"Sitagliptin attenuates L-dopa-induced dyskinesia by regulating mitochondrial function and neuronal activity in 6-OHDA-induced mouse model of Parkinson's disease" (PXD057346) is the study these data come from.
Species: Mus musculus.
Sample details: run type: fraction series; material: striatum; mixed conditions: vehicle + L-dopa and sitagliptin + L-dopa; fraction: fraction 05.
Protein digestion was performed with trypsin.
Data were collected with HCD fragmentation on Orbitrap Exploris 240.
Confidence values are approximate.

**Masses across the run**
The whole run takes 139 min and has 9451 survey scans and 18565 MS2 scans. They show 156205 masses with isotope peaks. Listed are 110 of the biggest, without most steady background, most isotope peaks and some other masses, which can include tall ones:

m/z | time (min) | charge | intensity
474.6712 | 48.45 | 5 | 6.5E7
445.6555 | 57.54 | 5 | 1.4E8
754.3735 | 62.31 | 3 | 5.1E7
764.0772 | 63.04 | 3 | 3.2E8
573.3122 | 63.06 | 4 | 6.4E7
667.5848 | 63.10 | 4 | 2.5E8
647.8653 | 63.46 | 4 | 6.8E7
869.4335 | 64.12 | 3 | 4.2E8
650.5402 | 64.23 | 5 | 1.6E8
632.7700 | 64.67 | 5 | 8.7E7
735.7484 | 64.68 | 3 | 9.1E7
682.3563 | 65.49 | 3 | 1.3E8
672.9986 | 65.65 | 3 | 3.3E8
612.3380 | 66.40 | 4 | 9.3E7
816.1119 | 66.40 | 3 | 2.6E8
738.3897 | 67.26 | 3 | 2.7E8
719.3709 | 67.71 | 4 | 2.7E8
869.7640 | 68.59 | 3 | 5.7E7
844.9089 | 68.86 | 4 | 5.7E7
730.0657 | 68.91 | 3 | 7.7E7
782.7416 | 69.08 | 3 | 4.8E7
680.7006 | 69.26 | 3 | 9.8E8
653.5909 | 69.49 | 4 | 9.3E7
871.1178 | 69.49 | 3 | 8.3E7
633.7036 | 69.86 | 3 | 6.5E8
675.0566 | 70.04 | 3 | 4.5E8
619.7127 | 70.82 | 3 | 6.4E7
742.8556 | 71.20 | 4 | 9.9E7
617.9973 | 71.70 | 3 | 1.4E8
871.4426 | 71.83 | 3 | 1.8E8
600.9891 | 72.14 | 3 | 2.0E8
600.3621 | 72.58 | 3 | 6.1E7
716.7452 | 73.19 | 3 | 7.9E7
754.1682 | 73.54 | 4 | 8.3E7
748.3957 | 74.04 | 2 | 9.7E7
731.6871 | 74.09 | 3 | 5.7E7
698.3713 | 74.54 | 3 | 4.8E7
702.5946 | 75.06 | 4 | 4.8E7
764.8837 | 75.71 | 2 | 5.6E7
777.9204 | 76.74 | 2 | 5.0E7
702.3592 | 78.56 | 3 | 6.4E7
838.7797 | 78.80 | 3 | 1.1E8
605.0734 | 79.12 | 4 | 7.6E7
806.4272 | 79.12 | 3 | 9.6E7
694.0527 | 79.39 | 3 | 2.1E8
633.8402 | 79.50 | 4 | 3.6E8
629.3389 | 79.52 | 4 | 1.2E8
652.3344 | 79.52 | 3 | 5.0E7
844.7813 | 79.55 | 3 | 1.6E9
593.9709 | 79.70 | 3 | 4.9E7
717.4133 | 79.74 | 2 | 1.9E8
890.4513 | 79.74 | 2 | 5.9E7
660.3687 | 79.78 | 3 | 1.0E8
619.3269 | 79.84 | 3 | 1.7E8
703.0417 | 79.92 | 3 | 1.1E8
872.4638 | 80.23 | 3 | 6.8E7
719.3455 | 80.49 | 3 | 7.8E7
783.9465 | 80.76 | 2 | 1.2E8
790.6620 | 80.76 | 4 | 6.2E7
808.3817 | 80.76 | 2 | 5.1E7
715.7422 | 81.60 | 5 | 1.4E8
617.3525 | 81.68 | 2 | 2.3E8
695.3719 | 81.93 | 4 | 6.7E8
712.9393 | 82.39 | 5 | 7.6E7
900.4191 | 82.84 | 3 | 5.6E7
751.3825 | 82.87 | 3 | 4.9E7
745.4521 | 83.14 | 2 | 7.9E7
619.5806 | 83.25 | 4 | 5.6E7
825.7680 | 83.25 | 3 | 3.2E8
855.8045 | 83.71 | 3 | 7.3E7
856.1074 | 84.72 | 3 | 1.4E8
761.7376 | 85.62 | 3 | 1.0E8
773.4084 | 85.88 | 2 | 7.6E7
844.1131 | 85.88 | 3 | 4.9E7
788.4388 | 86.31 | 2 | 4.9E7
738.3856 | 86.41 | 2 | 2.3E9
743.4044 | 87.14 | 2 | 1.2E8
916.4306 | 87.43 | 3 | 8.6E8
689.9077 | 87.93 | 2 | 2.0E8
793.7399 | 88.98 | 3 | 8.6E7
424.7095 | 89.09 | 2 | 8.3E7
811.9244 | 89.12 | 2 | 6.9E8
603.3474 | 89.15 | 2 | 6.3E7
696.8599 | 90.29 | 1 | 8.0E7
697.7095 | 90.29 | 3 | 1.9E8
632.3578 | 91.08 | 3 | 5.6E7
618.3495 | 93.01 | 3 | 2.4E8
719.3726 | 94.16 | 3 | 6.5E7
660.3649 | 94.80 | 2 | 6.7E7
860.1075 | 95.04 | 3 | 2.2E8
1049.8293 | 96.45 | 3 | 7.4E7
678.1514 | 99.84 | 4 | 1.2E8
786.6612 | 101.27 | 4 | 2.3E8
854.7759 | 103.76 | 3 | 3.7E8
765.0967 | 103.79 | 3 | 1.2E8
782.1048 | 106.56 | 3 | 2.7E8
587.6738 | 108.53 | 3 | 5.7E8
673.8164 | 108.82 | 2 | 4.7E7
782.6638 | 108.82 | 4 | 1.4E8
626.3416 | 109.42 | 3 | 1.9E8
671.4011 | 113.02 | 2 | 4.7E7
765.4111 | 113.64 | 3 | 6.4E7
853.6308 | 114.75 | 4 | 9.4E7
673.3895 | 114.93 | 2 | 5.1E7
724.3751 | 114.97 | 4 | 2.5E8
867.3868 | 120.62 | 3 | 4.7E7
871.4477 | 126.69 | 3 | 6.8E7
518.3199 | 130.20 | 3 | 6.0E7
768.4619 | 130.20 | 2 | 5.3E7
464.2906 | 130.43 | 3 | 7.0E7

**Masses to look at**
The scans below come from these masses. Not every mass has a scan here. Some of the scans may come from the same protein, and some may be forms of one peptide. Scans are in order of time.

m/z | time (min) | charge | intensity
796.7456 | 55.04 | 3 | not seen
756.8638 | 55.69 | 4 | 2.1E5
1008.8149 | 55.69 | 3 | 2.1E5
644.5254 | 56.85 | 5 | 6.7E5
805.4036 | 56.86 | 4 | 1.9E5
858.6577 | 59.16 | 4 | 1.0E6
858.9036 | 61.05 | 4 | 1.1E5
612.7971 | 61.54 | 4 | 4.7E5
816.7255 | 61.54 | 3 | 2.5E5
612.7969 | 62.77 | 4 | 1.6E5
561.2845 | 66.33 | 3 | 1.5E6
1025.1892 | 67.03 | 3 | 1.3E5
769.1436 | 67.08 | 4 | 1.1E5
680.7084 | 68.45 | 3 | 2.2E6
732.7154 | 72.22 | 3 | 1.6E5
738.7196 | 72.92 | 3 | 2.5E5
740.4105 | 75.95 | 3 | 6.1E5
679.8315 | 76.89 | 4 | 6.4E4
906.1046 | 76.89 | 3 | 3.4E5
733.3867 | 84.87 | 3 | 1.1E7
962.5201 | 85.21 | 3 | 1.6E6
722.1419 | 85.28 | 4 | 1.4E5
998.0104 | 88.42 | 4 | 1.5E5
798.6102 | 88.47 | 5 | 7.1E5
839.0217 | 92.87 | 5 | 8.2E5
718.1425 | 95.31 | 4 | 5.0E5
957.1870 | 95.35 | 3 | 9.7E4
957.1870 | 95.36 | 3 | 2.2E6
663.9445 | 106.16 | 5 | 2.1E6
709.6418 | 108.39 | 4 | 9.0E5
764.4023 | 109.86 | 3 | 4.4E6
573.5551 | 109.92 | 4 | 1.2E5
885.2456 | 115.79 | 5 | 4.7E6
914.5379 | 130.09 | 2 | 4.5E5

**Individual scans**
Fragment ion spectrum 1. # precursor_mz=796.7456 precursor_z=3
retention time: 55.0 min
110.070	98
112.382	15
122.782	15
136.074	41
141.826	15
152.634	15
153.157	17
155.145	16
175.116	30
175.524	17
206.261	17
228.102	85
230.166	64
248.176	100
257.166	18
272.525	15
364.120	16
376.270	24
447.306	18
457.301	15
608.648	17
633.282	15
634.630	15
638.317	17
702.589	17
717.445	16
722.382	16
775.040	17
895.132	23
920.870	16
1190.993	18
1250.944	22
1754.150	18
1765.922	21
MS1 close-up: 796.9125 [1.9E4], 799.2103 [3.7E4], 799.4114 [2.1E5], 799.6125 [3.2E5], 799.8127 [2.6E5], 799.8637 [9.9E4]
Ions assigned: no assignments
Sequence: no peptide assigned

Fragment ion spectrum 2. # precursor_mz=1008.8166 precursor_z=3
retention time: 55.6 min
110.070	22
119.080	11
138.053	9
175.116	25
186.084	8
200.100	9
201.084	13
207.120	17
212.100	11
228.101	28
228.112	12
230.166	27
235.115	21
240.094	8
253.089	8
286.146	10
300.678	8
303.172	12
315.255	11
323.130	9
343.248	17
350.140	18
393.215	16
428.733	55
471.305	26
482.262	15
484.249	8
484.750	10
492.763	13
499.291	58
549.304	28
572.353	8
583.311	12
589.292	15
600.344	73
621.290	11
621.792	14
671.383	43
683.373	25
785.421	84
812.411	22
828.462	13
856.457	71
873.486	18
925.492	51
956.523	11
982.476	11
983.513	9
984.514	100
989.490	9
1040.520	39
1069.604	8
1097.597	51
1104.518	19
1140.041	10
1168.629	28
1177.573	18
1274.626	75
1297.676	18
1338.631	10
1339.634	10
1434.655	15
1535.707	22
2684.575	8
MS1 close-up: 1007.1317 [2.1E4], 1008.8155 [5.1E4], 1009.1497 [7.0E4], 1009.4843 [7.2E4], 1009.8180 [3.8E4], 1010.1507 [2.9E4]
Ions assigned: y1 +R = 175.116; y2 +Q = 303.172; y4 +PV = 499.291; y8 = 989.490; y9 +D = 1104.518; y10 2+ +H = 621.290; y11 +P = 1338.631; b1 +[TMT6plex]-L = 343.248; b2 +Q = 471.305; b3 +E = 600.344; b4 +A = 671.383; b5 +N = 785.421; b6 +A = 856.457; b7 +Q = 984.514; b8 +L = 1097.597; b9 +A = 1168.629; b10 +E = 1297.676; y2-NH3 = 286.146; y4-NH3 = 482.262; y5-NH3 = 583.311; y6-CH4SO = 683.373; y7-CH4SO = 812.411; y8-CH4SO = 925.492; y9-CH4SO = 1040.520; y10-CH4SO = 1177.573; y10-CH4SO 2+ = 589.292; y11-CH4SO = 1274.626; y12-CH4SO = 1434.655; y13-CH4SO = 1535.707; a1 = 315.255; a3 = 572.353; a6 = 828.462; a7 = 956.523; a8 = 1069.604; internal-AN = 186.084; internal-AQ = 200.100; internal-EA = 201.084; internal-PH-CO = 207.120; internal-PH = 235.115; internal-HD = 253.089; internal-PHD = 350.140; immonium H = 110.070; cleaved tag = 230.166; y10 2+ iso1 = 621.792; y11 iso1 = 1339.634
Sequence: [TMT6plex]-LQEANAQLAEQTC[Carbamidomethyl]PHDLEM[Oxidation]TPVQR
Match confidence: high, 95%
Source protein: Lethal(2) giant larvae protein homolog 1 (Llgl1, Q80Y17)

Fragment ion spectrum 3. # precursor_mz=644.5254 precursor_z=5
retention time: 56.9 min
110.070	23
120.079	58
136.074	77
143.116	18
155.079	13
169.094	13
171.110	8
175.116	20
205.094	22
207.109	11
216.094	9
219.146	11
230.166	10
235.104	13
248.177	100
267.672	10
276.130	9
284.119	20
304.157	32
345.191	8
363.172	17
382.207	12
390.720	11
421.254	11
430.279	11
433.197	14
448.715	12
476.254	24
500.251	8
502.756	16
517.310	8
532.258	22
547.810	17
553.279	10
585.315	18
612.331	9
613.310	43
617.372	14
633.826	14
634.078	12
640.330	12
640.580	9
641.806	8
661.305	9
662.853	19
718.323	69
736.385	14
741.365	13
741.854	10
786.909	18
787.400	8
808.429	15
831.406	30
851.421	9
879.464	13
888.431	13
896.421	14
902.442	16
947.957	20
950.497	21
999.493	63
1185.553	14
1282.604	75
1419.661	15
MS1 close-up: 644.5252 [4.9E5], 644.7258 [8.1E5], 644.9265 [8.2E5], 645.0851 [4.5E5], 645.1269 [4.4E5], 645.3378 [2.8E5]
Ions assigned: y1 +R = 175.116; y2 +E = 304.157; y3 +E = 433.197; y4 +V = 532.258; y5 +E = 661.305; y6 +G = 718.323; y7 +L = 831.406; y8 +A = 902.442; y9 +P = 999.493; y9 2+ = 500.251; y11 +GE = 1185.553; y12 +P = 1282.604; y12 2+ = 641.806; y13 +H = 1419.661; y18 2+ = 947.957; b2 +[TMT6plex]-LS = 430.279; b3 +S = 517.310; b5 +QY = 808.429; b6 +A = 879.464; b7 +A = 950.497; internal-AV-CO = 143.116; internal-PG = 155.079; internal-AP = 169.094; internal-AV = 171.110; internal-FG = 205.094; internal-YA-CO = 207.109; internal-SQ = 216.094; internal-YA = 235.104; internal-FGA = 276.130; internal-PGE = 284.119; internal-APGH = 363.172; internal-PGHAL = 476.254; internal-PGHALH = 613.310; immonium H = 110.070; immonium F = 120.079; immonium Y = 136.074; cleaved tag = 230.166
Sequence: [TMT6plex]-LSSQYAAVFGAPGHALHPGEPALGEVEER
Match confidence: very high, 99%
Source protein: Microtubule-associated protein 1A (Map1a, Q9QYR6)

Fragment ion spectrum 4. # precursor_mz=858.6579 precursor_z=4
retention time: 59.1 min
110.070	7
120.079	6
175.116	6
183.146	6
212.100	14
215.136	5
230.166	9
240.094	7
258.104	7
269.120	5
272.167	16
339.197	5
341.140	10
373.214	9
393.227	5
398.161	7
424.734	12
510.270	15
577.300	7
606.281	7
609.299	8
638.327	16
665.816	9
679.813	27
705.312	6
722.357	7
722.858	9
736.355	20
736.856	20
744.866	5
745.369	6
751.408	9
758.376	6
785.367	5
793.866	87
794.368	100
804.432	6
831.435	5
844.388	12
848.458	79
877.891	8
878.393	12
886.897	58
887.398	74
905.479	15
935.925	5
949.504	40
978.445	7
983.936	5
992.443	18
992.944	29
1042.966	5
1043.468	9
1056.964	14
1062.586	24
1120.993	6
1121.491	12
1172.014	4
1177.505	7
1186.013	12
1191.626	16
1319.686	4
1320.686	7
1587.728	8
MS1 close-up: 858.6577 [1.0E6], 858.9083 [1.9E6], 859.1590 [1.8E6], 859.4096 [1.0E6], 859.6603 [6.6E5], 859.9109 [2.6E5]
Ions assigned: y1 +R = 175.116; y2 +P = 272.167; y3 +T = 373.214; y4 +H = 510.270; y5 +Q = 638.327; y6 +L = 751.408; y7 +P = 848.458; y7 2+ = 424.734; y8 +T = 949.504; y9 +I = 1062.586; y10 +E = 1191.626; y11 +Q = 1319.686; b1 +[TMT6plex]-Y = 393.227; b3 +SE = 609.299; b8 2+ = 606.281; b9 2+ +F = 679.813; b10 2+ +L = 736.355; b11 2+ +D = 793.866; b13 2+ +EG = 886.897; b15 2+ +PN = 992.443; b16 2+ +E = 1056.964; b17 2+ +Q = 1120.993; y7-NH3 = 831.435; b13-H2O 2+ = 877.891; b13-NH3 2+ = 878.393; b15-NH3 2+ = 983.936; internal-PN = 212.100; internal-IT = 215.136; internal-EQ-H2O = 240.094; internal-EQ = 258.104; internal-GPN = 269.120; internal-PLQ = 339.197; internal-PNE = 341.140; internal-EGPN = 398.161; internal-PLQHT = 577.300; immonium H = 110.070; immonium F = 120.079; cleaved tag = 230.166; b10 2+ iso1 = 736.856; b11 2+ iso1 = 794.368; b13 2+ iso1 = 887.398; b15 2+ iso1 = 992.944; b17 2+ iso1 = 1121.491; y11 iso1 = 1320.686
Sequence: [TMT6plex]-YSEERESTFLDEGPNEQEITPLQHTPR
Match confidence: very high, 99%
Source protein: Microtubule-associated protein 1A (Map1a, Q9QYR6)

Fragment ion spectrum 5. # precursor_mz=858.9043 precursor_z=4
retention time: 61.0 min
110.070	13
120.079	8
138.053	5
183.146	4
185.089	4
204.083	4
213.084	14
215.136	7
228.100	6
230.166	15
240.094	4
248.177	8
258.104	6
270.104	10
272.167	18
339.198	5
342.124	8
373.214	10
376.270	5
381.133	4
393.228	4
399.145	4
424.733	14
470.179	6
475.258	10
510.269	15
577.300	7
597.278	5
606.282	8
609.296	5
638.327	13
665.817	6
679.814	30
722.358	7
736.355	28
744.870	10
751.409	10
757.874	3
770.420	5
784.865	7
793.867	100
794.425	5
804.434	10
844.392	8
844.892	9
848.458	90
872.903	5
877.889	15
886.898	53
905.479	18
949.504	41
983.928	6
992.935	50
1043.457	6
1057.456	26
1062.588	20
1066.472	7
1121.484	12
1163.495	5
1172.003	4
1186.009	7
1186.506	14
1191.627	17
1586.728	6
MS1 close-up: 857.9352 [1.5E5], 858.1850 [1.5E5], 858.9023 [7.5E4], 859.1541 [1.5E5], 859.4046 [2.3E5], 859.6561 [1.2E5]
Compared with scan 4, this peptide measures about 0.99 Da heavier. Shared peaks include scan 4's y4, y5, y6, y7, y7 2+, y8, y9 and y10. Moved by the same mass, divided by the ion's charge: that scan's b15 2+ to 992.935, b16 2+ to 1057.456, b17 2+ to 1121.484.
Ions assigned: y2 +PR = 272.167; y3 +T = 373.214; y4 +H = 510.269; y5 +Q = 638.327; y6 +L = 751.409; y7 +P = 848.458; y7 2+ = 424.733; y8 +T = 949.504; y8 2+ = 475.258; y9 +I = 1062.588; y10 +E = 1191.627; b1 +[TMT6plex]-Y = 393.228; b3 +SE = 609.296; b8 2+ = 606.282; b9 2+ +F = 679.814; b10 2+ +L = 736.355; b11 +D = 1586.728; b11 2+ = 793.867; b13 2+ +EG = 886.898; b15 2+ +PN[Deamidated] = 992.935; b16 2+ +E = 1057.456; b17 2+ +Q = 1121.484; b18 2+ +E = 1186.009; b8-H2O 2+ = 597.278; b11-H2O 2+ = 784.865; b13-H2O 2+ = 877.889; b15-H2O 2+ = 983.928; internal-PN[Deamidated]-CO = 185.089; internal-PN[Deamidated] = 213.084; internal-IT = 215.136; internal-EQ-H2O = 240.094; internal-EQ = 258.104; internal-GPN[Deamidated] = 270.104; internal-PLQ = 339.198; internal-PN[Deamidated]E = 342.124; internal-DEGP = 399.145; internal-PN[Deamidated]EQ = 470.179; internal-PLQHT = 577.300; immonium H = 110.070; immonium F = 120.079; cleaved tag = 230.166; b18 2+ iso1 = 1186.506
Sequence: [TMT6plex]-YSEERESTFLDEGPN[Deamidated]EQEITPLQHTPR
Match confidence: very high, 98%
Source protein: Microtubule-associated protein 1A (Map1a, Q9QYR6)

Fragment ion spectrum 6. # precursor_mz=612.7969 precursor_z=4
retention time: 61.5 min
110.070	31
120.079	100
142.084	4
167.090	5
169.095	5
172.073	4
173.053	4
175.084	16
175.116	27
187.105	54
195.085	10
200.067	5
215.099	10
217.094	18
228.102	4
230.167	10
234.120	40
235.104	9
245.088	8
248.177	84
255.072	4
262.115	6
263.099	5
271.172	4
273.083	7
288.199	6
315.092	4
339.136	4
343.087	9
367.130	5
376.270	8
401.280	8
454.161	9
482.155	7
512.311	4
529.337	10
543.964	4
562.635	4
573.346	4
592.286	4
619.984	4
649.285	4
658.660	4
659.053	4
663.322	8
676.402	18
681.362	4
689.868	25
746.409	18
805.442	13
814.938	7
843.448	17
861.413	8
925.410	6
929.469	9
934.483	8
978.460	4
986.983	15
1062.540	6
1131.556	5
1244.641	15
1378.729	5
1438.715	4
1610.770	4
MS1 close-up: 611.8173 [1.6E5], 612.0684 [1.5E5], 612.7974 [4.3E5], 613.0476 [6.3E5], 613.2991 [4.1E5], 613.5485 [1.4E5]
Ions assigned: y1 +R = 175.116; y2 +I = 288.199; y3 +I = 401.280; y4 +Q = 529.337; y5 +F = 676.402; y6 +E = 805.442; y7 +E = 934.483; y8 +Q = 1062.540; y2-NH3 = 271.172; y4-NH3 = 512.311; y9-H2O = 1131.556; y10-H2O = 1244.641; y12-H2O = 1438.715; y14-H2O = 1610.770; internal-GDGH = 367.130; immonium H = 110.070; immonium F = 120.079; cleaved tag = 230.167
Sequence: [TMT6plex]-NFDVDGDGHISQEEFQIIR
Match confidence: high, 90%
Source protein: RAS guanyl-releasing protein 2 (Rasgrp2, Q9QUG9)

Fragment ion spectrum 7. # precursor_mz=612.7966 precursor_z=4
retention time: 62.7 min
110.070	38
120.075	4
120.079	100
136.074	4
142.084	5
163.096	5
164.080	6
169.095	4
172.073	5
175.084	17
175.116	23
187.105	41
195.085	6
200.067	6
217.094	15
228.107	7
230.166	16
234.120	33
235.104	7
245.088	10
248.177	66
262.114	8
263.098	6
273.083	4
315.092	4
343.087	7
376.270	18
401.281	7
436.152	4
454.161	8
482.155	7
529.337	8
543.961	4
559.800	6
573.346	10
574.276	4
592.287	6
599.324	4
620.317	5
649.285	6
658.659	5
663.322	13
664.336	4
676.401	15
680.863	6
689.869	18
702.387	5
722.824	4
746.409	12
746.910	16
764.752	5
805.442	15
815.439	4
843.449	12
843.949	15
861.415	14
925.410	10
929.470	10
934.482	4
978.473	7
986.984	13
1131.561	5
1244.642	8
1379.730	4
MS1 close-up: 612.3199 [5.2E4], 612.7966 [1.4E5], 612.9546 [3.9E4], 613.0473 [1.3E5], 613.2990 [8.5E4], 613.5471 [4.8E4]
Same precursor as scan 6. Shared peaks include scan 6's y1, y3, y4, y5, y6 and y7.
Ions assigned: y1 +R = 175.116; y3 +II = 401.281; y4 +Q = 529.337; y5 +F = 676.401; y6 +E = 805.442; y7 +E = 934.482; y9-H2O = 1131.561; y10-H2O = 1244.642; immonium H = 110.070; immonium F = 120.079; cleaved tag = 230.166
Sequence: [TMT6plex]-NFDVDGDGHISQEEFQIIR
Match confidence: high, 90%
Source protein: RAS guanyl-releasing protein 2 (Rasgrp2, Q9QUG9)

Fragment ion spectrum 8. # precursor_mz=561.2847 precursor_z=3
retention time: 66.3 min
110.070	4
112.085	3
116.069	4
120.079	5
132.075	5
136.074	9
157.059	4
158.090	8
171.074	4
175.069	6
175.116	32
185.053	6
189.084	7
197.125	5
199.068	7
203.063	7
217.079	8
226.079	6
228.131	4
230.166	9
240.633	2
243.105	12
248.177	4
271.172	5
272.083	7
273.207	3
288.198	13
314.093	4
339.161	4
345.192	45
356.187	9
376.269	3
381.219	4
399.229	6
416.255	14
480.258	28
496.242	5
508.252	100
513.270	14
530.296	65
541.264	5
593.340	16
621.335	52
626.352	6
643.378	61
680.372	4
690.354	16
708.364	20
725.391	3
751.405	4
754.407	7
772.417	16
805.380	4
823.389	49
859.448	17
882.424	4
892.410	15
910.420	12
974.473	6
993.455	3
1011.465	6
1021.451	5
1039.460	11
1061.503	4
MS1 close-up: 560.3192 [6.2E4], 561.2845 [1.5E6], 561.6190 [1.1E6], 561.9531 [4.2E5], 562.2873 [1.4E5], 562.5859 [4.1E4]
Ions assigned: y1 +R = 175.116; y2 +L = 288.198; y3 +Q = 416.255; y4 +N = 530.296; y5 +L = 643.378; y6 +E = 772.417; y7 +S = 859.448; y8 +D = 974.473; y9 +S = 1061.503; b1 +[TMT6plex]-D = 345.192; b2 +Y = 508.252; b3 +L = 621.335; b4 +S = 708.364; b5 +D = 823.389; b6 +S = 910.420; b7 +E = 1039.460; y1-NH3 = 158.090; y2-NH3 = 271.172; y3-NH3 = 399.229; y4-NH3 = 513.270; y5-NH3 = 626.352; y6-H2O = 754.407; b4-H2O = 690.354; b5-H2O = 805.380; b6-H2O = 892.410; b7-H2O = 1021.451; a2 = 480.258; a3 = 593.340; a4 = 680.372; a6 = 882.424; a7 = 1011.465; internal-SD-CO = 175.069; internal-SD-H2O = 185.053; internal-SE-CO = 189.084; internal-SE-H2O = 199.068; internal-SD = 203.063; internal-SE = 217.079; internal-LN = 228.131; internal-NQ = 243.105; internal-LNQ = 356.187; immonium R-NH3 = 112.085; immonium Y = 136.074; cleaved tag = 230.166
Sequence: [TMT6plex]-DYLSDSELNQLR
Match confidence: very high, 99%
Source protein: Protein bassoon (Bsn, O88737)

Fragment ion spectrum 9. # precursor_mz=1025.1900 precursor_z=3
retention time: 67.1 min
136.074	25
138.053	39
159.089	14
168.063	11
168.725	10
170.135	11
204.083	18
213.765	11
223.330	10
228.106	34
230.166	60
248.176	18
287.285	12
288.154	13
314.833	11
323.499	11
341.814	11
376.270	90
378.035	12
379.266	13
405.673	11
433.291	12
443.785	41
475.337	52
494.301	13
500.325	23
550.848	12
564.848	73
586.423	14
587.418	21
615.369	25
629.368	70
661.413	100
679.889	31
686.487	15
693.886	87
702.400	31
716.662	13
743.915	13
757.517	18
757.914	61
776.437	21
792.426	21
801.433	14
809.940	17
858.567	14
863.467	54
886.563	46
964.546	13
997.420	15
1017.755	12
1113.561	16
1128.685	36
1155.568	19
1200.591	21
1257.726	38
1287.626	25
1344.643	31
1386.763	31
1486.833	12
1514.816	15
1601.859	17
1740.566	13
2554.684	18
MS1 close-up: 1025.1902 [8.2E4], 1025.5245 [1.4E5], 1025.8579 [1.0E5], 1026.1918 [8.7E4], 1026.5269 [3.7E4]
Ions assigned: y1 +K[TMT6plex] = 376.270; y2 +V = 475.337; y3 +W = 661.413; y4 +D = 776.437; y5 +S = 863.467; y7 +SY = 1113.561; y8 +S = 1200.591; y9 +S = 1287.626; y10 +G = 1344.643; b1 +[TMT6plex]-K[TMT6plex] = 587.418; b2 +V = 686.487; b3 +A = 757.517; b3 2+ = 379.266; b4 +E = 886.563; b4 2+ = 443.785; b5 2+ +L = 500.325; b6 +E = 1128.685; b6 2+ = 564.848; b7 +E = 1257.726; b7 2+ = 629.368; b8 +E = 1386.763; b8 2+ = 693.886; b9 +Q = 1514.816; b9 2+ = 757.914; b10 +S = 1601.859; b10 2+ = 801.433; b10-H2O 2+ = 792.426; a4 = 858.567; a9 = 1486.833; immonium Y = 136.074; immonium W = 159.089; cleaved tag = 230.166
Sequence: [TMT6plex]-K[TMT6plex]VAELEEEQSQGSSSYSDWVK[TMT6plex]
Match confidence: very high, 99%
Source protein: Microtubule-associated protein 1A (Map1a, Q9QYR6)

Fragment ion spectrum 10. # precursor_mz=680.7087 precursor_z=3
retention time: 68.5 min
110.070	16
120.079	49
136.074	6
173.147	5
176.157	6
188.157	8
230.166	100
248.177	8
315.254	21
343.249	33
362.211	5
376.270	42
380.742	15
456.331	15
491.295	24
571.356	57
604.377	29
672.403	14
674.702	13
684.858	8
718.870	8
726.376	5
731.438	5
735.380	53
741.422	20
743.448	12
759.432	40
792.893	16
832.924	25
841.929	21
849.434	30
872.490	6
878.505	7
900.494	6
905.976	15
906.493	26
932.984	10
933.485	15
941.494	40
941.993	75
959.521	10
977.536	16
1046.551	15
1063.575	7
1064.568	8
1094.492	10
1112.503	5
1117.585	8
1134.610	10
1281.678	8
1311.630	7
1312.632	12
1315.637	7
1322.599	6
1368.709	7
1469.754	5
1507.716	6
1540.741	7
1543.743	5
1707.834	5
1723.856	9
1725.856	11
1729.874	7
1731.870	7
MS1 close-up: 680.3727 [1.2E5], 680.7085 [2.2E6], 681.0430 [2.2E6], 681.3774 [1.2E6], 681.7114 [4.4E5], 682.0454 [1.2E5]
Ions assigned: y1 +K[TMT6plex] = 376.270; y2 +N[Deamidated] = 491.295; y3 +L = 604.377; y4 2+ +R = 380.742; y7 +SSE = 1063.575; y8 +A = 1134.610; y9 +F = 1281.678; y10 +S = 1368.709; y10 2+ = 684.858; y11 +T = 1469.754; y11 2+ = 735.380; y12 2+ +D = 792.893; y13 2+ +L = 849.434; b1 +[TMT6plex]-L = 343.249; b2 +L = 456.331; b3 +D = 571.356; b4 +T = 672.403; b5 +S = 759.432; b6 +F = 906.493; b7 +A = 977.536; b8 +S = 1064.568; b11 2+ +SER = 718.870; b13 2+ +LN[Deamidated] = 832.924; y4-NH3 = 743.448; y5-NH3 = 872.490; y8-NH3 = 1117.585; y11-H2O 2+ = 726.376; b5-H2O = 741.422; b7-H2O = 959.521; b8-H2O = 1046.551; a1 = 315.254; a5 = 731.438; a6 = 878.505; p-H2O 3+ = 674.702; immonium F = 120.079; cleaved tag = 230.166
Sequence: [TMT6plex]-LLDTSFASSERLN[Deamidated]K[TMT6plex]
Match confidence: very high, 99%
Source protein: Protein bassoon (Bsn, O88737)

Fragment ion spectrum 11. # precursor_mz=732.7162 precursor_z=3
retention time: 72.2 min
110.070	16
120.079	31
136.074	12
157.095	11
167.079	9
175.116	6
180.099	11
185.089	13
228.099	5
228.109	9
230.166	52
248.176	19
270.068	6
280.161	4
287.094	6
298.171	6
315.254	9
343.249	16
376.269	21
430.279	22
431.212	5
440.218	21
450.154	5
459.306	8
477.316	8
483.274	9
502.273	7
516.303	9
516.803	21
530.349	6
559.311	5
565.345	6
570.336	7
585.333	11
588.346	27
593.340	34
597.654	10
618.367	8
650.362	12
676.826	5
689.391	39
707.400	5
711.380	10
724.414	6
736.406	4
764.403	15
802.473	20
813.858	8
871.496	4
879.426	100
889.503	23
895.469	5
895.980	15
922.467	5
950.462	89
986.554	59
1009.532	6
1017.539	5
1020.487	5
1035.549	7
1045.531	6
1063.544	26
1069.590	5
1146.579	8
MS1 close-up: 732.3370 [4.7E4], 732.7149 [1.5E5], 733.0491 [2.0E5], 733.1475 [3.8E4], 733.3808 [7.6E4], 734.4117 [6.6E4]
Ions assigned: y1 +K[TMT6plex] = 376.269; y2 +T[Dehydrated] = 459.306; y3 +E = 588.346; y4 +T = 689.391; y5 +L = 802.473; y6 +S = 889.503; y7 +P = 986.554; b1 +[TMT6plex]-I = 343.249; b2 +S = 430.279; b3 +Y = 593.340; b4 +G = 650.362; b5 +N = 764.403; b6 +D = 879.426; b7 +A = 950.462; b8 +L = 1063.544; y3-H2O = 570.336; y6-H2O = 871.496; y8-CH4SO = 1069.590; b8-H2O = 1045.531; b9-CH4SO = 1146.579; a1 = 315.254; a3 = 565.345; a5 = 736.406; a7 = 922.467; a8 = 1035.549; p-CH4SO 3+ = 711.380; internal-PS-CO = 157.095; internal-PS-H2O = 167.079; internal-PS = 185.089; internal-PSL-H2O = 280.161; internal-GND = 287.094; internal-PSL = 298.171; internal-YGND = 450.154; immonium Y = 136.074; cleaved tag = 230.166
Sequence: [TMT6plex]-ISYGNDALM[Oxidation]PSLTET[Dehydrated]K[TMT6plex]
Match confidence: low, 45%
Also possible: [TMT6plex]-ISYGNDALM[Oxidation]PSLTE[Dehydrated]TK[TMT6plex] (low, 45%)
The fragments leave the site open.
Source protein: Amyloid-beta precursor protein (App, P12023)

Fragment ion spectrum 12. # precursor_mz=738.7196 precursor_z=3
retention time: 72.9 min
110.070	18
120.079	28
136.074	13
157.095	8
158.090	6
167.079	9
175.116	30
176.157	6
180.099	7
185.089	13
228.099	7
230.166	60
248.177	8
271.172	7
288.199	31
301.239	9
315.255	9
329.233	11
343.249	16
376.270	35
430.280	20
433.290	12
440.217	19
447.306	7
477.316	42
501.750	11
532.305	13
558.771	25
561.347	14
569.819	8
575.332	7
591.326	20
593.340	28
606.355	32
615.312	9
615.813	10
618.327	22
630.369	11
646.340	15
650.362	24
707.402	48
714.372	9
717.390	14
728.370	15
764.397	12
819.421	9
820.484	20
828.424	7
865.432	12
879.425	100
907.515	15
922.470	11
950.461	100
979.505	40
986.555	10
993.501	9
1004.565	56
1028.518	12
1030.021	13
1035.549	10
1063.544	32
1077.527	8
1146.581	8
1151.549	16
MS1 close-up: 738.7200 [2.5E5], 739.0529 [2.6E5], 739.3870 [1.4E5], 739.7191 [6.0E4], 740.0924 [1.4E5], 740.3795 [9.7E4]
Ions assigned: y1 +K[TMT6plex] = 376.270; y2 +T = 477.316; y3 +E = 606.355; y4 +T = 707.402; y5 +L = 820.484; y6 +S = 907.515; y7 +P = 1004.565; b1 +[TMT6plex]-I = 343.249; b2 +S = 430.280; b3 +Y = 593.340; b4 +G = 650.362; b5 +N = 764.397; b6 +D = 879.425; b7 +A = 950.461; b8 +L = 1063.544; y7-H2O = 986.555; b3-H2O = 575.332; b9-CH4SO = 1146.581; a1 = 315.255; a7 = 922.470; a8 = 1035.549; p-CH4SO 3+ = 717.390; internal-PS-CO = 157.095; internal-PS-H2O = 167.079; internal-PS = 185.089; immonium Y = 136.074; cleaved tag = 230.166
Sequence: [TMT6plex]-ISYGNDALM[Oxidation]PSLTETK[TMT6plex]
Match confidence: very high, 99%
Source protein: Amyloid-beta precursor protein (App, P12023)

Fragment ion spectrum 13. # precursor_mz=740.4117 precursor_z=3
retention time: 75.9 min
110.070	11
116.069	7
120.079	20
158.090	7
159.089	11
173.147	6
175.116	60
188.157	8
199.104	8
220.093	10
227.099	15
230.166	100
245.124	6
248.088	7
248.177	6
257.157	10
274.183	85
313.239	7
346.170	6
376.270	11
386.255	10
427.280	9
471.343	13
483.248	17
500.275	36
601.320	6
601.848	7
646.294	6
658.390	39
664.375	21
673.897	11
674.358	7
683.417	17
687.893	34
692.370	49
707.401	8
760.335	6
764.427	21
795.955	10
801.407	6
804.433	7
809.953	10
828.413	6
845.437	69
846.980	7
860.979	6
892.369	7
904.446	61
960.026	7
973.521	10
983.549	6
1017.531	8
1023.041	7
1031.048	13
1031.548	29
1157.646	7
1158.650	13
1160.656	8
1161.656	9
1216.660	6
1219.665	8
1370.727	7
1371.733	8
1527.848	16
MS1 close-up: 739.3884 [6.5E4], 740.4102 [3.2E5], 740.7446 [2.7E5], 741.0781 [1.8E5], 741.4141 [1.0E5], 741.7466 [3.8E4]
Ions assigned: y1 +R = 175.116; y2 +V = 274.183; y4 +PE = 500.275; y5 +T = 601.320; y7 +PF = 845.437; y8 2+ +K[TMT6plex] = 601.848; y9 2+ +L = 658.390; y11 +PD = 1527.848; y11 2+ = 764.427; b3 +[TMT6plex]-FSK[Succinyl] = 692.370; b5 +PD = 904.446; b6 +L = 1017.531; b7 2+ +K[TMT6plex] = 687.893; b9 2+ +PF = 809.953; b12 2+ +TPE = 973.521; y1-NH3 = 158.090; y2-NH3 = 257.157; y4-NH3 = 483.248; y7-NH3 = 828.413; b3-H2O = 674.358; a3 = 664.375; internal-TP = 199.104; internal-PE = 227.099; internal-PF = 245.124; internal-PFT = 346.170; internal-LK[TMT6plex] = 471.343; internal-PDLK[TMT6plex] = 683.417; immonium F = 120.079; cleaved tag = 230.166
Sequence: [TMT6plex]-FSK[Succinyl]PDLK[TMT6plex]PFTPEVR
Match confidence: high, 90%
Source protein: Microtubule-associated protein 1A (Map1a, Q9QYR6)

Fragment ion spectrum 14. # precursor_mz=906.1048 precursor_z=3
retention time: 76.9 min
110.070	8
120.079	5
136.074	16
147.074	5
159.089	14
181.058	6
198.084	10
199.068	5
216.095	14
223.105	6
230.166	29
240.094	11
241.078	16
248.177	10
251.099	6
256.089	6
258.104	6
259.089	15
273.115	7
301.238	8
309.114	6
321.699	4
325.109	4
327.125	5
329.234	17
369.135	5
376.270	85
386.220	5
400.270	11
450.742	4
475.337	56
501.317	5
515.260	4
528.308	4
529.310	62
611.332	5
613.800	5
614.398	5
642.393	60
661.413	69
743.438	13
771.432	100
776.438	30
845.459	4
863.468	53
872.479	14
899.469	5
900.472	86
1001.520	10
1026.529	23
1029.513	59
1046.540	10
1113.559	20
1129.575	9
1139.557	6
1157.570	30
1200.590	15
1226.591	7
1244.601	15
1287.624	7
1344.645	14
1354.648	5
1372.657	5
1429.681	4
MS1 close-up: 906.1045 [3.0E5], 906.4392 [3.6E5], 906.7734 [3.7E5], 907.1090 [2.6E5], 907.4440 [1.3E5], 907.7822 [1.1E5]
Compared with scan 9, this peptide measures about 357.26 Da lighter. Recurring here: that scan's y2, y3, y4, y5, y7, y8, y9 and y10. Moved by the same mass: that scan's b2 to 329.234 (b1 here), b3 to 400.270 (b2 here), b4 to 529.310 (b3 here), b6 to 771.432 (b5 here), b7 to 900.472 (b6 here).
Ions assigned: y1 +K[TMT6plex] = 376.270; y2 +V = 475.337; y3 +W = 661.413; y4 +D = 776.438; y5 +S = 863.468; y6 +Y = 1026.529; y7 +S = 1113.559; y8 +S = 1200.590; y9 +S = 1287.624; y10 +G = 1344.645; b1 +[TMT6plex]-V = 329.234; b2 +A = 400.270; b3 +E = 529.310; b4 +L = 642.393; b5 +E = 771.432; b6 +E = 900.472; b7 +E = 1029.513; b8 +Q = 1157.570; b9 +S = 1244.601; b10 +Q = 1372.657; b11 +G = 1429.681; y5-H2O = 845.459; b8-H2O = 1139.557; b9-H2O = 1226.591; b10-H2O = 1354.648; a1 = 301.238; a3 = 501.317; a4 = 614.398; a5 = 743.438; a6 = 872.479; a7 = 1001.520; a8 = 1129.575; internal-QS-H2O = 198.084; internal-QS = 216.095; internal-SY-CO = 223.105; internal-EQ-H2O = 240.094; internal-EE-H2O = 241.078; internal-SY = 251.099; internal-EQ = 258.104; internal-EE = 259.089; internal-SQG = 273.115; immonium Y = 136.074; immonium W = 159.089; cleaved tag = 230.166
Sequence: [TMT6plex]-VAELEEEQSQGSSSYSDWVK[TMT6plex]
Match confidence: very high, 99%
Source protein: Microtubule-associated protein 1A (Map1a, Q9QYR6)

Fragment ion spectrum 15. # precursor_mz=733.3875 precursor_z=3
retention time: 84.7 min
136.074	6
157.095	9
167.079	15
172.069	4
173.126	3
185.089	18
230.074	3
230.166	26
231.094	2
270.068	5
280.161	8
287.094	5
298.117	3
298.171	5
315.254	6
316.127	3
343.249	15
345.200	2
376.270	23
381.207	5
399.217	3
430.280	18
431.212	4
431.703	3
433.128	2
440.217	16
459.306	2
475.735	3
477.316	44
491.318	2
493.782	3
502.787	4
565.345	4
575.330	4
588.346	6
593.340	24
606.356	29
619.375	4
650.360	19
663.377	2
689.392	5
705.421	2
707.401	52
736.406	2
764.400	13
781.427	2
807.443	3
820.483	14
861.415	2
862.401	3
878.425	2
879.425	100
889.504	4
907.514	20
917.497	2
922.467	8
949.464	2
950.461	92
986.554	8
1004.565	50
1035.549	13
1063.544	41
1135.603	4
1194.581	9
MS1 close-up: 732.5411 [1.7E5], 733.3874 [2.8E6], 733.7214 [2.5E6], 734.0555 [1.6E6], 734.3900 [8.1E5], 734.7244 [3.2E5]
Against scan 12, the neutral mass is about 16.00 Da lighter. The peaks in common include that scan's b8, y1, y2, y3, y4, y5, y6 and y7.
Ions assigned: y1 +K[TMT6plex] = 376.270; y2 +T = 477.316; y3 +E = 606.356; y4 +T = 707.401; y5 +L = 820.483; y6 +S = 907.514; y7 +P = 1004.565; y7 2+ = 502.787; y8 +M = 1135.603; b1 +[TMT6plex]-I = 343.249; b2 +S = 430.280; b3 +Y = 593.340; b4 +G = 650.360; b5 +N = 764.400; b6 +D = 879.425; b7 +A = 950.461; b8 +L = 1063.544; b9 +M = 1194.581; y2-H2O = 459.306; y3-H2O = 588.346; y4-H2O = 689.392; y4-H2O 2+ = 345.200; y6-H2O = 889.504; y7-H2O = 986.554; y7-H2O 2+ = 493.782; b3-H2O = 575.330; b6-H2O = 861.415; b6-NH3 = 862.401; a1 = 315.254; a3 = 565.345; a5 = 736.406; a7 = 922.467; a8 = 1035.549; internal-PS-CO = 157.095; internal-PS-H2O = 167.079; internal-GN = 172.069; internal-PS = 185.089; internal-ND = 230.074; internal-TE = 231.094; internal-PSL-H2O = 280.161; internal-GND = 287.094; internal-MPS-H2O = 298.117; internal-PSL = 298.171; internal-MPS = 316.127; internal-PSLT = 399.217; immonium Y = 136.074; cleaved tag = 230.166
Sequence: [TMT6plex]-ISYGNDALMPSLTETK[TMT6plex]
Match confidence: very high, 99%
Source protein: Amyloid-beta precursor protein (App, P12023)

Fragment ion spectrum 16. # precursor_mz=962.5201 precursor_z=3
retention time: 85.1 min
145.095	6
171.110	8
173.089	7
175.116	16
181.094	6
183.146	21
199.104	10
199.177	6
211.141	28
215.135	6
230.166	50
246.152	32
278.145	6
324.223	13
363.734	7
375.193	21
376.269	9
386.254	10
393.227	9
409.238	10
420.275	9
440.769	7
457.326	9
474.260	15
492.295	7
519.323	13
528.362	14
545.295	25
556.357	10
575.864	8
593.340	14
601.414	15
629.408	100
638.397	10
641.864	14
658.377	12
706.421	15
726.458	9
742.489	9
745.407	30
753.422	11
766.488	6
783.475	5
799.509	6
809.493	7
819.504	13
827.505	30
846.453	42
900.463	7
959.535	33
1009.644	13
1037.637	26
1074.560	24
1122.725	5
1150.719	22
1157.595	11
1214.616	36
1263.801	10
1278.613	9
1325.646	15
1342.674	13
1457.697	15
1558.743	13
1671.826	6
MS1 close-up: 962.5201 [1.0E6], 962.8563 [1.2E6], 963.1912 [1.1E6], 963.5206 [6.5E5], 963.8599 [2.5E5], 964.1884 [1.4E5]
Ions assigned: y1 +R = 175.116; y2 +A = 246.152; y3 +E = 375.193; y4 +V = 474.260; y5 +A = 545.295; y6 +L = 658.377; y7 +S = 745.407; y8 +T = 846.453; y9 +L = 959.535; y10 +D = 1074.560; y12 +GM[Oxidation] = 1278.613; b2 +TA = 173.089; b4 +VK[TMT6plex] = 629.408; b5 +P = 726.458; b5 2+ = 363.734; b6 +T = 827.505; b8 +PI = 1037.637; b8 2+ = 519.323; b9 +I = 1150.719; b9 2+ = 575.864; b10 +L = 1263.801; y11-CH4SO = 1157.595; y12-CH4SO = 1214.616; y13-CH4SO = 1342.674; y14-CH4SO = 1457.697; y15-CH4SO = 1558.743; y16-CH4SO = 1671.826; b6-H2O = 809.493; a2 = 145.095; a4 = 601.414; a6 = 799.509; a8 = 1009.644; a9 = 1122.725; internal-AV = 171.110; internal-PT-H2O = 181.094; internal-PI-CO = 183.146; internal-PT = 199.104; internal-PI = 211.141; internal-LT = 215.135; internal-PII = 324.223; internal-PTPI = 409.238; internal-VK[TMT6plex] = 457.326; internal-AVK[TMT6plex] = 528.362; internal-K[TMT6plex]PT = 556.357; cleaved tag = 230.166
Sequence: TAVK[TMT6plex]PTPIILTDQGM[Oxidation]DLTSLAVEAR
Match confidence: very high, 99%
Source protein: Protein bassoon (Bsn, O88737)

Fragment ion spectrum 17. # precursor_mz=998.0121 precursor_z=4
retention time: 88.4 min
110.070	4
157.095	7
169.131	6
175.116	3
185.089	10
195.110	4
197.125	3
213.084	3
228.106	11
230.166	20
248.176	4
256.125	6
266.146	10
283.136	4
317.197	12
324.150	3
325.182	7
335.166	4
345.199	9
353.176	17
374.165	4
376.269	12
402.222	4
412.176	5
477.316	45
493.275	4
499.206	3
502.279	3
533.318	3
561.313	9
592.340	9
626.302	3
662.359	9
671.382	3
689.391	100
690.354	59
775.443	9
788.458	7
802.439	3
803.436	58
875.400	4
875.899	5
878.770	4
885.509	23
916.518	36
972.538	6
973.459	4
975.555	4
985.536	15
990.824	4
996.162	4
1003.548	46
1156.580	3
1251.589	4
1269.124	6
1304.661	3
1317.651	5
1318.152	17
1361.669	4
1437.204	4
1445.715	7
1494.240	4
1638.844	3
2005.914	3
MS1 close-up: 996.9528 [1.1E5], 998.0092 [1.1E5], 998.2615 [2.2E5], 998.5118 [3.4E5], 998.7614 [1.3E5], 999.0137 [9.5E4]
Ions assigned: y1 +K[TMT6plex] = 376.269; y2 +T = 477.316; y3 +D = 592.340; y4 +P = 689.391; y4 2+ = 345.199; y5 +V = 788.458; y6 +P = 885.509; y7 +S = 972.538; y22 2+ = 1269.124; y23 2+ +P = 1317.651; y23 3+ = 878.770; y27 3+ = 996.162; b1 +[TMT6plex]-S = 317.197; b3 +PF = 561.313; b4 +E = 690.354; b5 +I = 803.436; b6 +I = 916.518; b7 +S = 1003.548; y4-H2O = 671.382; b7-H2O = 985.536; a3 = 533.318; a4 = 662.359; a5 = 775.443; a7 = 975.555; internal-SP-CO = 157.095; internal-VP-CO = 169.131; internal-SP = 185.089; internal-PP = 195.110; internal-VP = 197.125; internal-PD = 213.084; internal-PAS = 256.125; internal-PPA = 266.146; internal-PGQ = 283.136; internal-PPE = 324.150; internal-SPPA = 353.176; internal-PFE = 374.165; internal-PGQE = 412.176; internal-PGQES = 499.206; cleaved tag = 230.166
Sequence: [TMT6plex]-SPFEIISPPASPPEMTGQRVPSAPGQESPVPDTK[TMT6plex]
Match confidence: high, 90%
Source protein: Microtubule-associated protein 1A (Map1a, Q9QYR6)

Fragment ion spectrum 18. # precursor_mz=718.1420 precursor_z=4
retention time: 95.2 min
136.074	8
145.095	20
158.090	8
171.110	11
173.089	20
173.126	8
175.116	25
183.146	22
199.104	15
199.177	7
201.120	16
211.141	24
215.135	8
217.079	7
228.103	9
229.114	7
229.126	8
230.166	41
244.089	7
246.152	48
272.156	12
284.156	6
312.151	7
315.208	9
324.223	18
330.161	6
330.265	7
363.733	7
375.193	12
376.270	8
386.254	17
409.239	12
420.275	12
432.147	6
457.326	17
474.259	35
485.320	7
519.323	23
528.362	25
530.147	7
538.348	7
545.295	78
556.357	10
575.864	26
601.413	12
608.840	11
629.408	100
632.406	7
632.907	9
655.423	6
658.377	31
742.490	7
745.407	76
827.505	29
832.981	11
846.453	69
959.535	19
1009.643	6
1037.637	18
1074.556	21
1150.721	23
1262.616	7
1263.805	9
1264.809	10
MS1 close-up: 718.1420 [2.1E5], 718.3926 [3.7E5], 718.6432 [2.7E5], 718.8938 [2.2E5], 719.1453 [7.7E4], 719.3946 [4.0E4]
Relative to scan 16, the neutral mass is about 16.00 Da lighter. Shared peaks include that scan's y3, y4, y5, y6, y7, y8, y9 and y10. Moved by the same mass: that scan's y12 to 1262.616.
Ions assigned: y1 +R = 175.116; y2 +A = 246.152; y3 +E = 375.193; y4 +V = 474.259; y5 +A = 545.295; y6 +L = 658.377; y7 +S = 745.407; y8 +T = 846.453; y9 +L = 959.535; y10 +D = 1074.556; y12 +GM = 1262.616; b2 +TA = 173.089; b3 +V = 272.156; b4 +K[TMT6plex] = 629.408; b4 2+ = 315.208; b5 2+ +P = 363.733; b6 +T = 827.505; b8 +PI = 1037.637; b8 2+ = 519.323; b9 +I = 1150.721; b9 2+ = 575.864; b10 +L = 1263.805; b10 2+ = 632.406; b14 2+ = 832.981; y1-NH3 = 158.090; y2-NH3 = 229.126; a2 = 145.095; a4 = 601.413; a8 = 1009.643; internal-AV = 171.110; internal-SL-CO = 173.126; internal-PI-CO = 183.146; internal-PT = 199.104; internal-SL = 201.120; internal-PI = 211.141; internal-LT = 215.135; internal-TD = 217.079; internal-DL = 229.114; internal-DQ = 244.089; internal-LTD-H2O = 312.151; internal-PII = 324.223; internal-LTD = 330.161; internal-PTPI = 409.239; internal-DQGM = 432.147; internal-VK[TMT6plex] = 457.326; internal-AVK[TMT6plex] = 528.362; internal-PIILT = 538.348; internal-K[TMT6plex]PT = 556.357; internal-VK[TMT6plex]PT = 655.423; cleaved tag = 230.166; b10 2+ iso1 = 632.907; b10 iso1 = 1264.809
Sequence: TAVK[TMT6plex]PTPIILTDQGMDLTSLAVEAR
Match confidence: very high, 99%
Source protein: Protein bassoon (Bsn, O88737)

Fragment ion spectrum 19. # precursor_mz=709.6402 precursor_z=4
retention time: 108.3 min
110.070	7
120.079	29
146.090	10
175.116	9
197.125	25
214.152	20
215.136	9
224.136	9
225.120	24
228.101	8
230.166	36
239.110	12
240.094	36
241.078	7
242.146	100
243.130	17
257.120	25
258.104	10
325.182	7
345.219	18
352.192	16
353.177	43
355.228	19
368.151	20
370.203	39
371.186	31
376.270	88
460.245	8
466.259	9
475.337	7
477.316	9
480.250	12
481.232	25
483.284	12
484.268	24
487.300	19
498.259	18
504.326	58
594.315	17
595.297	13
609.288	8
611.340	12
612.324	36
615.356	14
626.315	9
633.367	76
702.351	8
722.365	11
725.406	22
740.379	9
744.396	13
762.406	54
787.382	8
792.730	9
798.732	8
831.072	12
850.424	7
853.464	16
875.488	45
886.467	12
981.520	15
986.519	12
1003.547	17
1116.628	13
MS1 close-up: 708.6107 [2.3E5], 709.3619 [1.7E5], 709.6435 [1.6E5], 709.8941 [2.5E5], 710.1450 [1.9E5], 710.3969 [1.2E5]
Ions assigned: y1 +K[TMT6plex] = 376.270; y2 +Q = 504.326; y3 +E = 633.367; y4 +E = 762.406; y5 +L = 875.488; y6 +Q = 1003.547; y7 +L = 1116.628; b2 +LQ = 242.146; b3 +L = 355.228; b4 +E = 484.268; b5 +Q = 612.324; b6 +I = 725.406; b7 +Q = 853.464; b8 +Q = 981.520; y2-NH3 = 487.300; y3-H2O = 615.356; y4-H2O = 744.396; y6-NH3 = 986.519; b2-H2O = 224.136; b2-NH3 = 225.120; b4-H2O = 466.259; b5-H2O = 594.315; b5-NH3 = 595.297; a2 = 214.152; internal-LE-CO = 215.136; internal-EQ-H2O = 240.094; internal-LE = 243.130; internal-QQ = 257.120; internal-EQ = 258.104; internal-QLE-H2O = 353.177; internal-QIQ = 370.203; internal-QLE = 371.186; internal-IQQL = 483.284; internal-QIQQ = 498.259; cleaved tag = 230.166
Sequence: LQLEQIQQLQQQLQLQLEEQK[TMT6plex]
Match confidence: very high, 99%
Source protein: Protein bassoon (Bsn, O88737)

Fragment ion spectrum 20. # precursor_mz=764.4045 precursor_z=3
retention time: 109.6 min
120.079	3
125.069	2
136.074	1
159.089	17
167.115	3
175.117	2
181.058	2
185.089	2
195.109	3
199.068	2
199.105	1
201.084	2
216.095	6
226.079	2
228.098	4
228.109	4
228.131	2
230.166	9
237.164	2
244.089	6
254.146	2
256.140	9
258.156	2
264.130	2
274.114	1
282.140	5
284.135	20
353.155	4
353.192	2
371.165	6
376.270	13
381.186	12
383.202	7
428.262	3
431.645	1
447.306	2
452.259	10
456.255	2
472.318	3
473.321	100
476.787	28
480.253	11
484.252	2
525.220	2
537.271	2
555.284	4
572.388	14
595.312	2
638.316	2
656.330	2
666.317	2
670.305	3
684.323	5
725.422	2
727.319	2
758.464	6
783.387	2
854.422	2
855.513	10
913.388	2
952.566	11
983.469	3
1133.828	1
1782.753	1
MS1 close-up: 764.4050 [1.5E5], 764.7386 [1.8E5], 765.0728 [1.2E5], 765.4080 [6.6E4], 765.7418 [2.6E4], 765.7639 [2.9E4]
Ions assigned: y1 +K[TMT6plex] = 376.270; y2 +P = 473.321; y2 2+ = 237.164; y3 +V = 572.388; y4 +W = 758.464; y5 +P = 855.513; y5 2+ = 428.262; y6 +P = 952.566; y6 2+ = 476.787; b2 +NE = 244.089; b7 = 727.319; b8 +W = 913.388; b2-H2O = 226.079; b5-H2O = 525.220; a2 = 216.095; internal-PP-CO = 167.115; internal-PS = 185.089; internal-PP = 195.109; internal-PT = 199.105; internal-AE = 201.084; internal-PW-CO = 256.140; internal-SW = 274.114; internal-PW = 284.135; internal-PSW-H2O = 353.155; internal-PSW = 371.165; internal-PPW = 381.186; internal-PWV = 383.202; internal-PPWV = 480.253; internal-PSWLA = 555.284; internal-PTTPSW = 670.305; internal-PSWLAE = 684.323; immonium W = 159.089; cleaved tag = 230.166
Sequence: NEPTTPSWLAEIPPWVPK[TMT6plex]
Match confidence: very high, 99%
Source protein: Microtubule-associated protein 1A (Map1a, Q9QYR6)

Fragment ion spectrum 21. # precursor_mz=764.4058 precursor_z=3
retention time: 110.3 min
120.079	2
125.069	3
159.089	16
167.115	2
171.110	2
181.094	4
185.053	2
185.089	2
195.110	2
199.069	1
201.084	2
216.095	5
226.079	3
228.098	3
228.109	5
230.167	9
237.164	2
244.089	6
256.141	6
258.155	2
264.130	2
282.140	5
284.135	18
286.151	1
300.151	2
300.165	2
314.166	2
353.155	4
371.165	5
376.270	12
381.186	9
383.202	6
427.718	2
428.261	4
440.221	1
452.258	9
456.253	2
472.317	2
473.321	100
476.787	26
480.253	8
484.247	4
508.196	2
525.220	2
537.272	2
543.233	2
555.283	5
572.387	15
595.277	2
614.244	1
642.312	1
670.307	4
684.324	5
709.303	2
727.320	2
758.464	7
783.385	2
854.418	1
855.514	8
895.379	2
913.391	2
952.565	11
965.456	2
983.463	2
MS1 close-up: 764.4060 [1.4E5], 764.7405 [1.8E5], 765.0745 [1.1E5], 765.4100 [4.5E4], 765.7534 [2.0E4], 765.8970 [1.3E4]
Same precursor as scan 20. Recurring here: scan 20's y2, y2 2+, y3, y4, y5, y5 2+, y6 and y6 2+.
Ions assigned: y1 +K[TMT6plex] = 376.270; y2 +P = 473.321; y2 2+ = 237.164; y3 +V = 572.387; y4 +W = 758.464; y5 +P = 855.514; y5 2+ = 428.261; y6 +P = 952.565; y6 2+ = 476.787; b2 +NE = 244.089; b5 +PTT = 543.233; b7 +PS = 727.320; b8 +W = 913.391; b2-H2O = 226.079; b5-H2O = 525.220; b7-H2O = 709.303; b8-H2O = 895.379; a2 = 216.095; internal-PP-CO = 167.115; internal-PS = 185.089; internal-PP = 195.110; internal-AE = 201.084; internal-PW-CO = 256.141; internal-WV-CO = 258.155; internal-PTT-H2O = 282.140; internal-PW = 284.135; internal-WV = 286.151; internal-PTT = 300.151; internal-WL = 300.165; internal-LAE = 314.166; internal-PSW-H2O = 353.155; internal-PSW = 371.165; internal-PPW = 381.186; internal-PWV = 383.202; internal-PPWV = 480.253; internal-PSWL = 484.247; internal-PSWLA = 555.283; internal-PTTPSW = 670.307; internal-PSWLAE = 684.324; immonium W = 159.089; cleaved tag = 230.167
Sequence: NEPTTPSWLAEIPPWVPK[TMT6plex]
Match confidence: very high, 99%
Source protein: Microtubule-associated protein 1A (Map1a, Q9QYR6)

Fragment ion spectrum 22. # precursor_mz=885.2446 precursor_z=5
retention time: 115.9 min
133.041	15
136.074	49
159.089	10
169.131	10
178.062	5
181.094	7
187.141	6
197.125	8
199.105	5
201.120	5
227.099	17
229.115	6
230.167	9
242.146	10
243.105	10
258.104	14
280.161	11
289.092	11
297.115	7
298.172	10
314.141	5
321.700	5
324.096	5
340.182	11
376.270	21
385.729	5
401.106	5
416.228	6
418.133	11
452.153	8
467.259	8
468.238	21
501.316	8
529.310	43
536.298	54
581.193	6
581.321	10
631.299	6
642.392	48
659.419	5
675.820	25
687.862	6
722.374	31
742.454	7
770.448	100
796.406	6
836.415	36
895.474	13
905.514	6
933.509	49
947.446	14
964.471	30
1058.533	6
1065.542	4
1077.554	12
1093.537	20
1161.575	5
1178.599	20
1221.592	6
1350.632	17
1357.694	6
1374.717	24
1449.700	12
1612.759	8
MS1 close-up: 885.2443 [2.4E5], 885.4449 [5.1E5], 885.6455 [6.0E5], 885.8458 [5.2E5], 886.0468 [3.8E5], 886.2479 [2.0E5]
Ions assigned: y1 +K[TMT6plex] = 376.270; y2 +C[Carbamidomethyl] = 536.298; y3 +W = 722.374; y4 +N = 836.415; y5 +Q = 964.471; y6 +I = 1077.554; y7 +T = 1178.599; y9 +PV = 1374.717; y9 2+ = 687.862; b2 +[TMT6plex]-EG = 416.228; b3 +I = 529.310; b4 +L = 642.392; b5 +Q = 770.448; b6 +Y = 933.509; b7 +C[Carbamidomethyl] = 1093.537; b8 +Q = 1221.592; b9 +E = 1350.632; b10 +V = 1449.700; b11 +Y = 1612.759; y5-NH3 = 947.446; y7-NH3 = 1161.575; y9-NH3 = 1357.694; a3 = 501.316; a5 = 742.454; a6 = 905.514; a7 = 1065.542; internal-PV-CO = 169.131; internal-PV = 197.125; internal-PE-CO = 199.105; internal-VT = 201.120; internal-PE = 227.099; internal-EV = 229.115; internal-LQ = 242.146; internal-NQ = 243.105; internal-QE = 258.104; internal-PVT-H2O = 280.161; internal-C[Carbamidomethyl]Q = 289.092; internal-PVT = 298.172; internal-ANQ = 314.141; internal-YC[Carbamidomethyl] = 324.096; internal-PEL = 340.182; internal-C[Carbamidomethyl]QE = 418.133; internal-QYC[Carbamidomethyl] = 452.153; internal-PELQ = 468.238; internal-YC[Carbamidomethyl]QE = 581.193; internal-PELQI = 581.321; immonium C(cam) = 133.041; immonium Y = 136.074; immonium W = 159.089; cleaved tag = 230.167
Sequence: [TMT6plex]-EGILQYC[Carbamidomethyl]QEVYPELQITNVVEANQPVTIQNWC[Carbamidomethyl]K[TMT6plex]
Match confidence: very high, 99%
Source protein: Amyloid-beta precursor protein (App, P12023)

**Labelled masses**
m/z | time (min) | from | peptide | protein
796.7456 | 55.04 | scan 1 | unknown | -
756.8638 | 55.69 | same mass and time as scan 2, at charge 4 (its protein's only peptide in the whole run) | [TMT6plex]-LQEANAQLAEQTC[Carbamidomethyl]PHDLEM[Oxidation]TPVQR | Llgl1 (rests on one peptide)
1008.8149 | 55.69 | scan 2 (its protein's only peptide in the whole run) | [TMT6plex]-LQEANAQLAEQTC[Carbamidomethyl]PHDLEM[Oxidation]TPVQR | Llgl1 (rests on one peptide)
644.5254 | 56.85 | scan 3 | [TMT6plex]-LSSQYAAVFGAPGHALHPGEPALGEVEER | Map1a
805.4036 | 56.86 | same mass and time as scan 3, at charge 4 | [TMT6plex]-LSSQYAAVFGAPGHALHPGEPALGEVEER | Map1a
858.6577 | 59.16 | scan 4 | [TMT6plex]-YSEERESTFLDEGPNEQEITPLQHTPR | Map1a
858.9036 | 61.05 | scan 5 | [TMT6plex]-YSEERESTFLDEGPN[Deamidated]EQEITPLQHTPR | Map1a
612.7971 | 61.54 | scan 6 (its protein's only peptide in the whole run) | [TMT6plex]-NFDVDGDGHISQEEFQIIR | Rasgrp2 (rests on one peptide)
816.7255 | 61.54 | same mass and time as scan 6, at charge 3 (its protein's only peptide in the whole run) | [TMT6plex]-NFDVDGDGHISQEEFQIIR | Rasgrp2 (rests on one peptide)
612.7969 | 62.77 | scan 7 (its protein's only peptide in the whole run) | [TMT6plex]-NFDVDGDGHISQEEFQIIR | Rasgrp2 (rests on one peptide)
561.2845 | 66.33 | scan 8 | [TMT6plex]-DYLSDSELNQLR | Bsn
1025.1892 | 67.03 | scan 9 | [TMT6plex]-K[TMT6plex]VAELEEEQSQGSSSYSDWVK[TMT6plex] | Map1a
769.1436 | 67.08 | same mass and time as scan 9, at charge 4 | [TMT6plex]-K[TMT6plex]VAELEEEQSQGSSSYSDWVK[TMT6plex] | Map1a
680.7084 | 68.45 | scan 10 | [TMT6plex]-LLDTSFASSERLN[Deamidated]K[TMT6plex] | Bsn
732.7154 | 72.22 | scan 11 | [TMT6plex]-ISYGNDALM[Oxidation]PSLTET[Dehydrated]K[TMT6plex] (site uncertain) | App
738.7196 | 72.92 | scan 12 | [TMT6plex]-ISYGNDALM[Oxidation]PSLTETK[TMT6plex] | App
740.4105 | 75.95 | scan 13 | [TMT6plex]-FSK[Succinyl]PDLK[TMT6plex]PFTPEVR | Map1a
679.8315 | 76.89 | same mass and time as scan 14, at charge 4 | [TMT6plex]-VAELEEEQSQGSSSYSDWVK[TMT6plex] | Map1a
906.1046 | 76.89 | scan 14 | [TMT6plex]-VAELEEEQSQGSSSYSDWVK[TMT6plex] | Map1a
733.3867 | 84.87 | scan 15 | [TMT6plex]-ISYGNDALMPSLTETK[TMT6plex] | App
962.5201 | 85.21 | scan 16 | TAVK[TMT6plex]PTPIILTDQGM[Oxidation]DLTSLAVEAR | Bsn
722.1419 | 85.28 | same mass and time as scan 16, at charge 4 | TAVK[TMT6plex]PTPIILTDQGM[Oxidation]DLTSLAVEAR | Bsn
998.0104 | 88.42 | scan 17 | [TMT6plex]-SPFEIISPPASPPEMTGQRVPSAPGQESPVPDTK[TMT6plex] | Map1a
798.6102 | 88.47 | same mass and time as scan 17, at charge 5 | [TMT6plex]-SPFEIISPPASPPEMTGQRVPSAPGQESPVPDTK[TMT6plex] | Map1a
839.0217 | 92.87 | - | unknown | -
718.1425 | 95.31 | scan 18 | TAVK[TMT6plex]PTPIILTDQGMDLTSLAVEAR | Bsn
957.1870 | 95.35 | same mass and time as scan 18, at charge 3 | TAVK[TMT6plex]PTPIILTDQGMDLTSLAVEAR | Bsn
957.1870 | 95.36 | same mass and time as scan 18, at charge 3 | TAVK[TMT6plex]PTPIILTDQGMDLTSLAVEAR | Bsn
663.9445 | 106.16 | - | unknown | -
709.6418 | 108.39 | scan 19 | LQLEQIQQLQQQLQLQLEEQK[TMT6plex] | Bsn
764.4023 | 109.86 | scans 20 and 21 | NEPTTPSWLAEIPPWVPK[TMT6plex] | Map1a
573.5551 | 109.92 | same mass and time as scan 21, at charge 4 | NEPTTPSWLAEIPPWVPK[TMT6plex] | Map1a
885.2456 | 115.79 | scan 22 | [TMT6plex]-EGILQYC[Carbamidomethyl]QEVYPELQITNVVEANQPVTIQNWC[Carbamidomethyl]K[TMT6plex] | App
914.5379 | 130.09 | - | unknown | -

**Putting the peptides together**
- Scans 3, 4, 5, 9, 13, 14, 17, 20 and 21: 7 peptides of Microtubule-associated protein 1A (Map1a, Q9QYR6). These scans cover residues 105-125, 459-472, 950-978, 1693-1719, 1762-1795 and 1802-1819 of its 2776 residues.
- Scans 8, 10, 16, 18 and 19: 4 peptides of Protein bassoon (Bsn, O88737). These scans cover residues 1673-1697, 2458-2478, 2815-2828 and 3019-3030 of its 3942 residues.
- Scans 11, 12, 15 and 22: 2 peptides of Amyloid-beta precursor protein (App, P12023). These scans cover residues 67-99 and 586-601 of its 770 residues.